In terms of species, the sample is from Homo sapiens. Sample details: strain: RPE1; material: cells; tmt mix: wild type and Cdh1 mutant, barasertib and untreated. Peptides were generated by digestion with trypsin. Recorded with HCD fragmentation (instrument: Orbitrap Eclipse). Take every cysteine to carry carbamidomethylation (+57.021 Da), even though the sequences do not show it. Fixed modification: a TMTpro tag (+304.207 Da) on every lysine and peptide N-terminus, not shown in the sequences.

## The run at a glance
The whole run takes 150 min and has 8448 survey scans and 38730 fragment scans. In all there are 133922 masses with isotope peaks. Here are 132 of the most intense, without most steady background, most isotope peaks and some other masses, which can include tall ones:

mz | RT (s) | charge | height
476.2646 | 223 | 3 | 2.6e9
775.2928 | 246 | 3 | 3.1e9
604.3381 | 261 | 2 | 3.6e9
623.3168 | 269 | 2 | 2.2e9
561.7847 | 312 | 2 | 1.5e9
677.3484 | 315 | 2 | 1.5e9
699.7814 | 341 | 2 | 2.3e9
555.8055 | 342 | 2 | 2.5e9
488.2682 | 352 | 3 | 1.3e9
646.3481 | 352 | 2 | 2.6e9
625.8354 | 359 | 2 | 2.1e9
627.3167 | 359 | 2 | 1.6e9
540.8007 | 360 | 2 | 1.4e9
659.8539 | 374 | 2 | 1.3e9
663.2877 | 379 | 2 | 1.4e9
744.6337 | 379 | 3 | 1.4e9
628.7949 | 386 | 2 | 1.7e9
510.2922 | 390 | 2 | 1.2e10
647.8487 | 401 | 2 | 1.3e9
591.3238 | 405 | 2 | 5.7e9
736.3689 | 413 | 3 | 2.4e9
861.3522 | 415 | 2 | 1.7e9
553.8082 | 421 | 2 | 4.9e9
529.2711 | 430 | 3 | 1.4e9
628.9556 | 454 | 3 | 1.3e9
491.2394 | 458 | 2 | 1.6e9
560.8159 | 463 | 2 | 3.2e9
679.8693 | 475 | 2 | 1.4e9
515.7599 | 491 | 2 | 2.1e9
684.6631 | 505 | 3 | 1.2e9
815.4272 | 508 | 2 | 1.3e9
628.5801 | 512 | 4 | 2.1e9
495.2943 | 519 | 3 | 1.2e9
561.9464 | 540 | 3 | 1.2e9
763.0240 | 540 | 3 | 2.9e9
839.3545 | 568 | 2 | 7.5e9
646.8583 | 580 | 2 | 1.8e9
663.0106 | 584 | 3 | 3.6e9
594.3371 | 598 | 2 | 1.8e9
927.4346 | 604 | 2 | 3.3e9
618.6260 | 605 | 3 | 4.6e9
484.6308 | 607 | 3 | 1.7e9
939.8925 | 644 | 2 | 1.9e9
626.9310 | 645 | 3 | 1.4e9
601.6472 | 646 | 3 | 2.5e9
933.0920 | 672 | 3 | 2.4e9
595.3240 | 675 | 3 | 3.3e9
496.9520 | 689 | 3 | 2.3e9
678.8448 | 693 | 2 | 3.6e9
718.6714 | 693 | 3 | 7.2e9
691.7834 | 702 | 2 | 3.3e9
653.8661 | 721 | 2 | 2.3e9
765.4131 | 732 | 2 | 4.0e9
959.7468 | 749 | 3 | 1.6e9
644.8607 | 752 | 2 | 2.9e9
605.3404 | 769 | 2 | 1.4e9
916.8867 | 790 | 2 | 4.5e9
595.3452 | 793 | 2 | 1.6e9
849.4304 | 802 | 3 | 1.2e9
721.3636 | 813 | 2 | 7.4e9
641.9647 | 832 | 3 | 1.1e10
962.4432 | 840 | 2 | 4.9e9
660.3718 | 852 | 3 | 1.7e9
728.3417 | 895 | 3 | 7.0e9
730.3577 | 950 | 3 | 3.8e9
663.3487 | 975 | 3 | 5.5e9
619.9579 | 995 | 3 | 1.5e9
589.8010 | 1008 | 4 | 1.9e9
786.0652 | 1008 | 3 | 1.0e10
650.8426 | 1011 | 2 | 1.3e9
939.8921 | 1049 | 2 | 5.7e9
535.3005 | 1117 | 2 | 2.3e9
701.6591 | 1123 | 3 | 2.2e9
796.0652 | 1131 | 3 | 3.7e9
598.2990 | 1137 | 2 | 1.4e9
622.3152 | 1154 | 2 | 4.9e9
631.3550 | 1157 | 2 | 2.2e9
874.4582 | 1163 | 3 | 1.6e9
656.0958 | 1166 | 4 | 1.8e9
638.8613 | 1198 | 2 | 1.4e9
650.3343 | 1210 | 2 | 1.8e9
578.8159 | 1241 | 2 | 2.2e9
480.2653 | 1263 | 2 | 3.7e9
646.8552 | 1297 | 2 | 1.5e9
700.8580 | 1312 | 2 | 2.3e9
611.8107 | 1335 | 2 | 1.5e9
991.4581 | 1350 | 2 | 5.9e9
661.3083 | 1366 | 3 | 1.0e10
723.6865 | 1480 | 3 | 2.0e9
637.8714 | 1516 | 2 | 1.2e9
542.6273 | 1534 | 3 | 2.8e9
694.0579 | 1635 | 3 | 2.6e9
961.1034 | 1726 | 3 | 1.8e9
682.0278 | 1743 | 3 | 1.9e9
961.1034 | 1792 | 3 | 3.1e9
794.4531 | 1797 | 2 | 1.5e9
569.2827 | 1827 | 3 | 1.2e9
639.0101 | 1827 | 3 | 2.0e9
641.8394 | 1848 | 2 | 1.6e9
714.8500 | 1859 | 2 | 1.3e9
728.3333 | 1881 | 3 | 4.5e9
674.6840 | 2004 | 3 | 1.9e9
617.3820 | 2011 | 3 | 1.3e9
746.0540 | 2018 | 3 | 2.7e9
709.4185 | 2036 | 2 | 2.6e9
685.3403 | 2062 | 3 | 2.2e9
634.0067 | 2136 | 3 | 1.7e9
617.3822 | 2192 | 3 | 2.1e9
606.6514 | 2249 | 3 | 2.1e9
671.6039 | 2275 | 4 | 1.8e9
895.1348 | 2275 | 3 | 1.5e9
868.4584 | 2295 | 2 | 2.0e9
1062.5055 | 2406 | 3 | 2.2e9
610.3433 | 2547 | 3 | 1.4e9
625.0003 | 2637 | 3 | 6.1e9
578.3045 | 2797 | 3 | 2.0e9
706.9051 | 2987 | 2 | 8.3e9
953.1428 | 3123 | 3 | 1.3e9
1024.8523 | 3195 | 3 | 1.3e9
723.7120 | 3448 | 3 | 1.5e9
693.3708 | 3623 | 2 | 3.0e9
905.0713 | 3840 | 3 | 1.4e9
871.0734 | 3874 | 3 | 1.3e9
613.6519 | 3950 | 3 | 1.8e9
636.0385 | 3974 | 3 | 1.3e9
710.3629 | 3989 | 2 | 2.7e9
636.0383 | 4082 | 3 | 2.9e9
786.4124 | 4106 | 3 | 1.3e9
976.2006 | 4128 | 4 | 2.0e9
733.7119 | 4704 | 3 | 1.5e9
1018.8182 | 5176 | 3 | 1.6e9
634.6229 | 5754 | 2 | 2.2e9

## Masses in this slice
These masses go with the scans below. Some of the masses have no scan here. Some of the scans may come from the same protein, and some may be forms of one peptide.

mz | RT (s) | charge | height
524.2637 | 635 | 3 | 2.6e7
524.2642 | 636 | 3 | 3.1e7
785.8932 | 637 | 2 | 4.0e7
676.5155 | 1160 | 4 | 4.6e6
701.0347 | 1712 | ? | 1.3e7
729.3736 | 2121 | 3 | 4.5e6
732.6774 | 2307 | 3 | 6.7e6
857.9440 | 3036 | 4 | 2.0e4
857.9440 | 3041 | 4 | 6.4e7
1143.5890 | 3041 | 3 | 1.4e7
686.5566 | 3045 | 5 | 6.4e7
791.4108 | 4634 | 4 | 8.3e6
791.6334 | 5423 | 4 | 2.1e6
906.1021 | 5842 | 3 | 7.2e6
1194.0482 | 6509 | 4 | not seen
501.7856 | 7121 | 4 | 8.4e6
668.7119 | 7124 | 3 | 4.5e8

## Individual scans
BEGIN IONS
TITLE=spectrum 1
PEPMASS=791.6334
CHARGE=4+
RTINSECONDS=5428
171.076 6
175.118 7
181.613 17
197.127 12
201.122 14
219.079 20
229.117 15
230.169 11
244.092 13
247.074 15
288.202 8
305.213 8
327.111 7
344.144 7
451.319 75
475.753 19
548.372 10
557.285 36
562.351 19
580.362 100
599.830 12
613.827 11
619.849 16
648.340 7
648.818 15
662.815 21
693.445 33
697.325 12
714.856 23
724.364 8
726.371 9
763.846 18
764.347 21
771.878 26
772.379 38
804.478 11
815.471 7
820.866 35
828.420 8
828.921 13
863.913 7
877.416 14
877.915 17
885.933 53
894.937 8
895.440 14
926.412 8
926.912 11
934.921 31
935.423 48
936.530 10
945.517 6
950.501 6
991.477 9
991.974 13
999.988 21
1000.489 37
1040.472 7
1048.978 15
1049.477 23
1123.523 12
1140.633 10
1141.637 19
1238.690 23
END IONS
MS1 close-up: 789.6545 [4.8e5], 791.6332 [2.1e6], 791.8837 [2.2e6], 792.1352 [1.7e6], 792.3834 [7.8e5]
Peptide: QYRES[Phospho]YISDNLDLDMDQLEK
Posterior probability: 99%
Not ruled out: none
What each peak is: 201.12 is internal IS, 219.08 is internal DM-CO, 229.12 is internal LD, 244.09 is internal DQ, 247.07 is internal DM, 305.21 is whole tag, 344.14 is internal DLD, 451.32 is y1, 475.75 is b5-H3PO4++, 557.29 is b6-H3PO4++, 562.35 is y2-H2O, 580.36 is y2, 613.83 is b7-H3PO4++, 648.34 is y8++, 662.82 is b7++, 693.45 is y3, 697.33 is b8-H2O++, 714.86 is b9-H3PO4++, 763.85 is b9++, 764.35 is b9++ 13C, 771.88 is b10-H3PO4++, 772.38 is b10-H3PO4++ 13C, 804.48 is y4-NH3, 820.87 is b10++, 828.42 is b11-H3PO4++, 828.92 is b11-H3PO4++ 13C, 877.42 is b11++, 877.92 is b11++ 13C, 885.93 is b12-H3PO4++, 926.41 is b12-NH3++, 926.91 is b12-NH3++ 13C, 934.92 is b12++, 935.42 is b12++ 13C, 936.53 is y5, 950.50 is b5-H3PO4, 999.99 is b14-H3PO4++, 1000.49 is b14-H3PO4++ 13C, 1040.47 is b14-NH3++, 1048.98 is b14++, 1049.48 is b14++ 13C

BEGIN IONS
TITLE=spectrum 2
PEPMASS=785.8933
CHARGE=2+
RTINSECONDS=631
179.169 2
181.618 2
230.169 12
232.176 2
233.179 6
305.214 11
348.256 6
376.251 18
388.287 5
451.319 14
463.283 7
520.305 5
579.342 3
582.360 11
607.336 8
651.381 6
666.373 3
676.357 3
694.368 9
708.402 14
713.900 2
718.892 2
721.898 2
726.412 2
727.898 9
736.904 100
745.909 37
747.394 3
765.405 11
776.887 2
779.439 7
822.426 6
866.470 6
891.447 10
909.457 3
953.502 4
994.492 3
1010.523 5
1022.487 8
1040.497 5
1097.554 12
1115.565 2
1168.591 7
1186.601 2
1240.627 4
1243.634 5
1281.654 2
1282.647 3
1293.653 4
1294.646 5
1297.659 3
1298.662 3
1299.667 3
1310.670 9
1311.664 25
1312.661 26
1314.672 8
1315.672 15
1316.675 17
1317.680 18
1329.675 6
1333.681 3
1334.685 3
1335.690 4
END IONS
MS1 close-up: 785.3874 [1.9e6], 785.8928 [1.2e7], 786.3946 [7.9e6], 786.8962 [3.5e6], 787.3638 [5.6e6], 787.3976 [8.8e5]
Peptide: ASGSSAGS[Phospho]MK
Posterior probability: 99%
Not ruled out: none
What each peak is: 305.21 is whole tag, 348.26 is a1, 376.25 is b1, 451.32 is y1, 463.28 is b2, 520.31 is b3, 579.34 is a4, 582.36 is y2, 607.34 is b4, 651.38 is y3-H3PO4, 666.37 is a5, 676.36 is b5-H2O, 694.37 is b5, 708.40 is y4-H3PO4, 736.90 is p-H3PO4++, 747.39 is b6-H2O, 765.41 is b6, 776.89 is p-H2O++, 779.44 is y5-H3PO4, 822.43 is b7, 866.47 is y6-H3PO4, 891.45 is b8-H3PO4, 953.50 is y7-H3PO4, 1010.52 is y8-H3PO4, 1022.49 is b9-H3PO4, 1097.55 is y9-H3PO4

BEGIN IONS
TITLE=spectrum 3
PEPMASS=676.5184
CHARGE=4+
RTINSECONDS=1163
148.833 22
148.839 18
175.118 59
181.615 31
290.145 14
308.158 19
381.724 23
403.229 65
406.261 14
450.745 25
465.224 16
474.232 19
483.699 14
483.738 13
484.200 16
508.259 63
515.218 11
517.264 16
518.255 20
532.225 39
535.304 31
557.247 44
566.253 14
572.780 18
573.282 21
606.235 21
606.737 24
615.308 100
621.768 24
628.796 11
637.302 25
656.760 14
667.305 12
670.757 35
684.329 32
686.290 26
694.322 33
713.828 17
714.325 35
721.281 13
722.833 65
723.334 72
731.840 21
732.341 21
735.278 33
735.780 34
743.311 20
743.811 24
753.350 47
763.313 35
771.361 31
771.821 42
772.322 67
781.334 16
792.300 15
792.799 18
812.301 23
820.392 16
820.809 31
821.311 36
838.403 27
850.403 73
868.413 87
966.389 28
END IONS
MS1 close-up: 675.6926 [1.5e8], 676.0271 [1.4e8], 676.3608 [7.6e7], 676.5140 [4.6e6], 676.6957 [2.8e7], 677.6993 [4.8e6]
Peptide: TEARS[Phospho]S[Phospho]DEENGPPSS[Phospho]PDLDR
Posterior probability: 98%
Not ruled out: none
What each peak is: 175.12 is y1, 290.15 is y2, 308.16 is y5++, 381.72 is b4++, 403.23 is y3, 406.26 is b1, 465.22 is b5++, 483.70 is y8++, 484.20 is y8++ 13C, 518.26 is y4, 532.23 is y9++, 535.30 is b2, 557.25 is b7-H3PO4++, 606.24 is b7++, 606.74 is b7++ 13C, 615.31 is y5, 621.77 is b8-H3PO4++, 670.76 is b8++, 684.33 is y6-H3PO4, 686.29 is b9-H3PO4++, 735.28 is b9++, 735.78 is b9++ 13C, 743.31 is b10-H3PO4++, 743.81 is b10-H3PO4++ 13C, 771.36 is y7-H3PO4, 771.82 is b11-H3PO4++, 772.32 is b11-H3PO4++ 13C, 792.30 is b10++, 792.80 is b10++ 13C, 812.30 is b11-NH3++, 820.81 is b11++, 821.31 is b11++ 13C, 868.41 is y8-H3PO4, 966.39 is y8

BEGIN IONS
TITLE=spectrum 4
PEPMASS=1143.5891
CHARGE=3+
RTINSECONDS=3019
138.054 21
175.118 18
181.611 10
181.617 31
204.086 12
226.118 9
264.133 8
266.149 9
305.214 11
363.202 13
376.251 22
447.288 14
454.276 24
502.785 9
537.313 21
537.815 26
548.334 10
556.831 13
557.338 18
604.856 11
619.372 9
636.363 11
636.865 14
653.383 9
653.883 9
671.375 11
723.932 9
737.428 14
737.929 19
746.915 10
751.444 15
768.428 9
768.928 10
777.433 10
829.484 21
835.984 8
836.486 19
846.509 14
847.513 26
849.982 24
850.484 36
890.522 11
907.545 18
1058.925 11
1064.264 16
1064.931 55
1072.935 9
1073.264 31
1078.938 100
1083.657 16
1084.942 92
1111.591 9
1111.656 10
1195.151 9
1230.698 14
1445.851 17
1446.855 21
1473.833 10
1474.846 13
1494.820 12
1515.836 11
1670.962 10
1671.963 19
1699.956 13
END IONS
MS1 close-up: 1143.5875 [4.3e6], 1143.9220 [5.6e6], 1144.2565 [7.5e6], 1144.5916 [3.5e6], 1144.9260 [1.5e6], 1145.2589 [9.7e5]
Peptide: AATAARPPAPPPAPQPPS[Phospho]PTPS[Phospho]PPRPTLAR
Posterior probability: 90%
Not ruled out: AATAARPPAPPPAPQPPSPT[Phospho]PS[Phospho]PPRPTLAR (prob. 10%)
What each peak is, assuming the first: 175.12 is y1, 266.15 is internal PPA, 305.21 is whole tag, 363.20 is internal PPAP, 376.25 is b1, 447.29 is b2, 454.28 is y8++, 537.31 is y10-H3PO4++, 537.82 is y10-H3PO4++ 13C, 548.33 is b3, 557.34 is y5, 604.86 is b10++, 619.37 is b4, 636.36 is y12-H3PO4++, 636.87 is y12-H3PO4++ 13C, 653.38 is b11++, 653.88 is b11++ 13C, 737.43 is b13++, 737.93 is b13++ 13C, 777.43 is b14-NH3++, 829.48 is b6-NH3, 846.51 is b6, 849.98 is b15++, 850.48 is b15++ 13C, 890.52 is y8-NH3, 907.55 is y8, 1083.66 is a9, 1111.66 is b9, 1445.85 is a13, 1446.86 is a13 13C, 1473.83 is b13, 1474.85 is b13 13C

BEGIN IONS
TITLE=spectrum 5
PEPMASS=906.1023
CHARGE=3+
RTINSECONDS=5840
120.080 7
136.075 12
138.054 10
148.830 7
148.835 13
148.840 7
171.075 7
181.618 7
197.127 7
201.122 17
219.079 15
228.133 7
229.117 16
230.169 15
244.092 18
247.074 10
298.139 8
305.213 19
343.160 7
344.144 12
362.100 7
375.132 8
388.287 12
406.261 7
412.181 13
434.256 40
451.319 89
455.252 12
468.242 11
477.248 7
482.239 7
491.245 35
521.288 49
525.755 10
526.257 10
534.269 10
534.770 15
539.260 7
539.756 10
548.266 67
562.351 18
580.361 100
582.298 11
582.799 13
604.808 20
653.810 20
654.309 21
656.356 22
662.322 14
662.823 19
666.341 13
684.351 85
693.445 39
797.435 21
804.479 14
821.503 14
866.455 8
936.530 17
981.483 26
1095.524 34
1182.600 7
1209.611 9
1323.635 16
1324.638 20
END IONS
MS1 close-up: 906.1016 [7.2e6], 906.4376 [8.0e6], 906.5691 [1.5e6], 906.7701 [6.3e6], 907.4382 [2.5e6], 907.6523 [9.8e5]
Relative to scan 1, the neutral mass is about 447.22 Da lighter. Recurring here: that scan's y1, y2, y3 and y5.
Peptide: ESYIS[Phospho]DNLDLDMDQLEK
Posterior probability: 99%
Not ruled out: none
What each peak is: 136.08 is imm(Y), 201.12 is internal LD-CO, 219.08 is internal DM-CO, 228.13 is internal NL, 229.12 is internal LD, 244.09 is internal DQ, 247.07 is internal DM, 305.21 is whole tag, 343.16 is internal DNL, 344.14 is internal DLD, 362.10 is internal DMD, 375.13 is internal MDQ, 406.26 is a1, 434.26 is b1, 451.32 is y1, 521.29 is b2, 562.35 is y2-H2O, 580.36 is y2, 582.80 is y7-H2O++, 656.36 is a3, 666.34 is b3-H2O, 684.35 is b3, 693.45 is y3, 797.44 is b4, 804.48 is y4-NH3, 821.50 is y4, 866.46 is b5-H3PO4, 936.53 is y5, 981.48 is b6-H3PO4, 1095.52 is b7-H3PO4, 1182.60 is y7, 1323.64 is b9-H3PO4, 1324.64 is b9-H3PO4 13C

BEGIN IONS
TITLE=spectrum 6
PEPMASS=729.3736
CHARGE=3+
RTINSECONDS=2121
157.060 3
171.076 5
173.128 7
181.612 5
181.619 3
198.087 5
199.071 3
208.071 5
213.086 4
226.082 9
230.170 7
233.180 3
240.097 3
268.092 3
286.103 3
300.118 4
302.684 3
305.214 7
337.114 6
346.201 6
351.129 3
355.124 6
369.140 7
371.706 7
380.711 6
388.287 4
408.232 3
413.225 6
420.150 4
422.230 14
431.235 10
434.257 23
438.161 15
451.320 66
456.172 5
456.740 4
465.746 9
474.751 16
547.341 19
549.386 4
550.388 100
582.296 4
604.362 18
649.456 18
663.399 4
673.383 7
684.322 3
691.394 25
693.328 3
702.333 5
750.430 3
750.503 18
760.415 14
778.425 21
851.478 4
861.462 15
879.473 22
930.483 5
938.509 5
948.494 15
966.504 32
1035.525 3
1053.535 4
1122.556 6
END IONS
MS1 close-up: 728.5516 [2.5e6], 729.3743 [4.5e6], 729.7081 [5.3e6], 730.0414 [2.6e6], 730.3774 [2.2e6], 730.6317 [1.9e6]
Peptide: EIGSSTSSS[Phospho]SETVVK
Posterior probability: 60%
Not ruled out: EIGSSTSSSS[Phospho]ETVVK (prob. 30%)
What each peak is, assuming the first: 305.21 is whole tag, 434.26 is b1, 451.32 is y1, 547.34 is b2, 550.39 is y2, 604.36 is b3, 649.46 is y3, 663.40 is a4, 673.38 is b4-H2O, 691.39 is b4, 750.43 is a5, 750.50 is y4, 760.42 is b5-H2O, 778.43 is b5, 851.48 is a6, 861.46 is b6-H2O, 879.47 is b6, 938.51 is a7, 948.49 is b7-H2O, 966.50 is b7, 1035.53 is b8-H2O, 1053.54 is b8, 1122.56 is b9-H3PO4

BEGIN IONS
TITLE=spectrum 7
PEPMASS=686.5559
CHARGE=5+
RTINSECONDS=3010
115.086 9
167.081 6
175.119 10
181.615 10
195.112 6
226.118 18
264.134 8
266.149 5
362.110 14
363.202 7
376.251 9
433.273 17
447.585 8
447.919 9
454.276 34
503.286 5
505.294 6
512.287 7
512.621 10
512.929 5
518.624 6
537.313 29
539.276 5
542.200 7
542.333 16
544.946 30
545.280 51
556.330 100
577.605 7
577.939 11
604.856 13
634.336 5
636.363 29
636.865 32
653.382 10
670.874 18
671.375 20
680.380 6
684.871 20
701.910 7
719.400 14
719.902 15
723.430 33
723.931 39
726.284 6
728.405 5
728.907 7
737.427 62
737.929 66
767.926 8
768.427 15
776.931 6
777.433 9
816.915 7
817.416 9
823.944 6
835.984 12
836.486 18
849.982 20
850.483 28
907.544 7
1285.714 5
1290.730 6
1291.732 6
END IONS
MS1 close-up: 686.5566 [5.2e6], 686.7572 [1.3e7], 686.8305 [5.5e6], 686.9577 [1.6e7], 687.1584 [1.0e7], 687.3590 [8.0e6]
The same neutral mass as scan 4, at another charge and at about the same time. Shared peaks include scan 4's b1, b10++, b11++, b13++, b15++, y1, y8 and y8++.
Peptide: AATAARPPAPPPAPQPPS[Phospho]PTPS[Phospho]PPRPTLAR
Posterior probability: 85%
Not ruled out: other (prob. 15%)
What each peak is: 175.12 is y1, 266.15 is internal PPA, 362.11 is internal PPS[Phospho], 363.20 is internal PPAP, 376.25 is b1, 454.28 is y8++, 537.31 is y10-H3PO4++, 556.33 is b9++, 577.61 is y15+++, 577.94 is y15+++ 13C, 604.86 is b10++, 636.36 is y12-H3PO4++, 636.87 is y12-H3PO4++ 13C, 653.38 is b11++, 701.91 is b12++, 728.91 is b13-NH3++, 737.43 is b13++, 737.93 is b13++ 13C, 777.43 is b14-NH3++, 816.92 is y15-H3PO4++, 817.42 is y15-H3PO4++ 13C, 849.98 is b15++, 850.48 is b15++ 13C, 907.54 is y8

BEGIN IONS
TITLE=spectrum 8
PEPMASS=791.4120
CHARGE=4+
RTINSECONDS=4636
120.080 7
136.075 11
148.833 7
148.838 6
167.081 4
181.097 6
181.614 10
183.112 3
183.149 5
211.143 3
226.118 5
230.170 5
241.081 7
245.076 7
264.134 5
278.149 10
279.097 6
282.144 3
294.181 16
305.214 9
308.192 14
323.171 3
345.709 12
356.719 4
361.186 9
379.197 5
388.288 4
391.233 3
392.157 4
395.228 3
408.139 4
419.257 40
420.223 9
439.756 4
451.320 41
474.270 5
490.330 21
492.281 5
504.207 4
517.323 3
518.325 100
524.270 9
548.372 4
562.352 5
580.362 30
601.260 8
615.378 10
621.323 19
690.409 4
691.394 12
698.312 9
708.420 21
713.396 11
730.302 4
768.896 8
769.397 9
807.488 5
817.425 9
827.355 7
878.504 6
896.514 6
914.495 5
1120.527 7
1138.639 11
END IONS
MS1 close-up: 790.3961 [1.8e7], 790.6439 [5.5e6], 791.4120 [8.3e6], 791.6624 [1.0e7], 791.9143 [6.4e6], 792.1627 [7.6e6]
Peptide: NVPPPSIEPLT[Phospho]PPPQYDEVQEK
Posterior probability: 95%
Not ruled out: none
What each peak is: 136.08 is imm(Y), 183.15 is internal PL-CO, 211.14 is internal PL, 226.12 is internal PQ, 245.08 is internal DE, 264.13 is internal PPS-H2O, 279.10 is internal YD, 282.14 is internal PPS, 294.18 is internal VPP, 305.21 is whole tag, 323.17 is internal PPQ, 345.71 is y3-H2O++, 379.20 is internal PPPS, 391.23 is internal VPPP, 392.16 is internal PLT[Phospho], 395.23 is internal PPSI, 408.14 is internal YDE, 419.26 is b1, 420.22 is internal PPPQ, 451.32 is y1, 490.33 is a2, 492.28 is internal PPPSI, 504.21 is internal PQYD, 518.33 is b2, 524.27 is internal PPSIE, 562.35 is y2-H2O, 580.36 is y2, 601.26 is internal PPQYD, 615.38 is b3, 621.32 is internal PPPSIE, 690.41 is y3-H2O, 691.39 is y3-NH3, 698.31 is internal PPPQYD, 708.42 is y3, 730.30 is internal PPQYDE, 768.90 is y10++, 769.40 is y10++ 13C, 807.49 is y4, 817.43 is y11++, 878.50 is b6-H2O, 896.51 is b6, 1138.64 is b8

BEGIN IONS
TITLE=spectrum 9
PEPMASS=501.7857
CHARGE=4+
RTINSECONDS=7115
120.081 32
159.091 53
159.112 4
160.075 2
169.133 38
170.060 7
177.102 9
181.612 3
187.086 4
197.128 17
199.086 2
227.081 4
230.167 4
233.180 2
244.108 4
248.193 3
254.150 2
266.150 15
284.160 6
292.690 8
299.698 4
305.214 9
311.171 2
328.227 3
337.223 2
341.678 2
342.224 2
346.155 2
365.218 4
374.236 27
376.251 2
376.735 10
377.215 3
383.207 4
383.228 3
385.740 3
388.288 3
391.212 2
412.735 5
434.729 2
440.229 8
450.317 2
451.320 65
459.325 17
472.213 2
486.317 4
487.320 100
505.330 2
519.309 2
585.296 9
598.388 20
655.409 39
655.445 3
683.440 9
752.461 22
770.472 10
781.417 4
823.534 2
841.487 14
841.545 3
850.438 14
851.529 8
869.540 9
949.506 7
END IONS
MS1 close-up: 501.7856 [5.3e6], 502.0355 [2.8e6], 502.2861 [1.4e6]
Peptide: S[Phospho]LPVSVPVWGFK
Posterior probability: 99%
Not ruled out: none
What each peak is: 120.08 is imm(F), 159.09 is imm(W), 169.13 is internal PV-CO, 197.13 is internal PV, 244.11 is internal WG, 266.15 is internal PVS-H2O, 284.16 is internal PVS, 299.70 is y2++, 305.21 is whole tag, 383.21 is internal PVW, 383.23 is internal PVSV, 412.74 is y4-NH3++, 440.23 is internal PVWG, 451.32 is y1, 472.21 is b1, 487.32 is b2-H3PO4, 519.31 is y6++, 585.30 is b2, 598.39 is y2, 655.41 is y3, 683.44 is b4-H3PO4, 770.47 is b5-H3PO4, 781.42 is b4, 841.49 is y4, 850.44 is b5-H2O, 869.54 is b6-H3PO4, 949.51 is b6-H2O

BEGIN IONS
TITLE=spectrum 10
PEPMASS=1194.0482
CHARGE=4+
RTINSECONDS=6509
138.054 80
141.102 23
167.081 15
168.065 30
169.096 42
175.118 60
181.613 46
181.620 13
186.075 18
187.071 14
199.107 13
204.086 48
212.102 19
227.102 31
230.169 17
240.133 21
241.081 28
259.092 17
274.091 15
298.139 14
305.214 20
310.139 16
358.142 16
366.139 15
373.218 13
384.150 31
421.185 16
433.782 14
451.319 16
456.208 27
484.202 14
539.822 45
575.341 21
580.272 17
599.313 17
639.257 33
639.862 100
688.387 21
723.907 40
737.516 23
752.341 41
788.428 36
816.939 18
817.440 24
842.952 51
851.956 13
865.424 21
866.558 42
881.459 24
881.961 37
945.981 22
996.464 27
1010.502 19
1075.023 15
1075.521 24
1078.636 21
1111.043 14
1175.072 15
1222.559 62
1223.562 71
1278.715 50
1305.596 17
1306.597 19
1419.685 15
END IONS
Peptide: KEPDAEPAEGEEEEAQPAATDAPNGDLT[Phospho]PEMILSMMDR
Posterior probability: 95%
Not ruled out: none
What each peak is: 141.10 is internal PA-CO, 169.10 is internal PA, 175.12 is y1, 187.07 is internal DA, 199.11 is internal EP-CO, 212.10 is internal PN, 227.10 is internal EP, 240.13 is internal PAA, 241.08 is internal EE-H2O, 259.09 is internal EE, 298.14 is internal AEP, 305.21 is whole tag, 358.14 is internal PEM, 384.15 is internal PNGD, 421.19 is y3, 433.78 is b2++, 456.21 is internal PAATD, 484.20 is internal PAEGE, 539.82 is b4++, 575.34 is b5++, 639.26 is y5, 639.86 is b6++, 688.39 is b7++, 723.91 is b8++, 737.52 is b1, 752.34 is y6, 788.43 is b9++, 816.94 is b10++, 817.44 is b10++ 13C, 865.42 is y7, 866.56 is b2, 881.46 is b11++, 881.96 is b11++ 13C, 945.98 is b12++, 996.46 is y8, 1010.50 is b13++, 1075.02 is b14++, 1075.52 is b14++ 13C, 1078.64 is b4, 1222.56 is y10, 1223.56 is y10 13C, 1278.72 is b6, 1305.60 is y11-H3PO4, 1306.60 is y11-H3PO4 13C

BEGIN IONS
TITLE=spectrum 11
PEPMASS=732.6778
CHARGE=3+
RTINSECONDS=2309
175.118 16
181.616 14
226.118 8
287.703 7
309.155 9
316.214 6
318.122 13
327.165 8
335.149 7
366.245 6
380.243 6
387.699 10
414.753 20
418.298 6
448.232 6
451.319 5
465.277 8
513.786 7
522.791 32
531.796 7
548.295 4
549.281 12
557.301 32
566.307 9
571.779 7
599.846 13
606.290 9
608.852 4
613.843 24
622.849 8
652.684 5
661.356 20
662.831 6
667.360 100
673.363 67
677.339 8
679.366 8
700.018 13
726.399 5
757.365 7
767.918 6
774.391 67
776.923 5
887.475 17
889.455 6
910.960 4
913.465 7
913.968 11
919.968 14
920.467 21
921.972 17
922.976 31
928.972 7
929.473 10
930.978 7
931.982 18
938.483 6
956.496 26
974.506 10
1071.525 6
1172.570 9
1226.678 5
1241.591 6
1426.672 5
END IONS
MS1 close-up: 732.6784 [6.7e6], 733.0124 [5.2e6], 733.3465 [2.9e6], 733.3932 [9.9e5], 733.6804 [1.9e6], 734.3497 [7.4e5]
Peptide: LRGQS[Phospho]TDS[Phospho]LPQTICR
Posterior probability: 99%
Not ruled out: none
What each peak is: 175.12 is y1, 287.70 is b2++, 309.16 is internal PQT-H2O, 316.21 is b3++, 318.12 is y2-NH3, 327.17 is internal PQT, 335.15 is y2, 380.24 is b4++, 387.70 is y6++, 414.75 is b5-H3PO4++, 418.30 is b1, 448.23 is y3, 465.28 is b6-H3PO4++, 522.79 is b7-H3PO4++, 549.28 is y4, 571.78 is b7++, 606.29 is b8-H3PO4++, 662.83 is b9-H3PO4++, 677.34 is y5, 700.02 is p-H3PO4+++, 757.37 is y6-NH3, 774.39 is y6, 887.48 is y7, 956.50 is y8-H3PO4, 1071.53 is y9-H3PO4, 1172.57 is y10-H3PO4

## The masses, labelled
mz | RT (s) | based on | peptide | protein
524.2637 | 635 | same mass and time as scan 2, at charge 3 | ASGSSAGS[Phospho]MK | FRMD6
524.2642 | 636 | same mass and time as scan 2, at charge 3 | ASGSSAGS[Phospho]MK | FRMD6
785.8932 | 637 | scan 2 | ASGSSAGS[Phospho]MK | FRMD6
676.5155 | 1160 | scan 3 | TEARS[Phospho]S[Phospho]DEENGPPSS[Phospho]PDLDR | AKT1S1
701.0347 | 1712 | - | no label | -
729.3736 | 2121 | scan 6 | EIGSSTSSS[Phospho]SETVVK (site uncertain) | FRMD6
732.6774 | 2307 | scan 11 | LRGQS[Phospho]TDS[Phospho]LPQTICR | FRMD6
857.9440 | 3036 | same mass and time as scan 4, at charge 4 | AATAARPPAPPPAPQPPS[Phospho]PTPS[Phospho]PPRPTLAR (site uncertain) | AKT1S1
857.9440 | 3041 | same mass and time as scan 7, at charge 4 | AATAARPPAPPPAPQPPS[Phospho]PTPS[Phospho]PPRPTLAR | AKT1S1
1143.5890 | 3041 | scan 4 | AATAARPPAPPPAPQPPS[Phospho]PTPS[Phospho]PPRPTLAR (site uncertain) | AKT1S1
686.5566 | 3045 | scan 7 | AATAARPPAPPPAPQPPS[Phospho]PTPS[Phospho]PPRPTLAR | AKT1S1
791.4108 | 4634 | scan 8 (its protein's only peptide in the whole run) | NVPPPSIEPLT[Phospho]PPPQYDEVQEK | TMEM51 (rests on one peptide)
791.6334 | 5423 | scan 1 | QYRES[Phospho]YISDNLDLDMDQLEK | FRMD6
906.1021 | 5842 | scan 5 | ESYIS[Phospho]DNLDLDMDQLEK | FRMD6
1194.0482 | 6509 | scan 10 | KEPDAEPAEGEEEEAQPAATDAPNGDLT[Phospho]PEMILSMMDR | CTCF
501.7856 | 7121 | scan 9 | S[Phospho]LPVSVPVWGFK | AKT1S1
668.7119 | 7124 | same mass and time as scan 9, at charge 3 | S[Phospho]LPVSVPVWGFK | AKT1S1

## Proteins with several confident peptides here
- Scans 1, 2, 5, 6 and 11: 5 peptides of FERM domain-containing protein 6 (FRMD6, Q96NE9). These scans cover residues 345-364, 368-377 and 503-532 of its 622 residues.
- Scans 3, 4, 7 and 9: 3 peptides of Proline-rich AKT1 substrate 1 (AKT1S1, Q96B36). These scans cover residues 71-100, 183-194 and 198-217 of its 256 residues.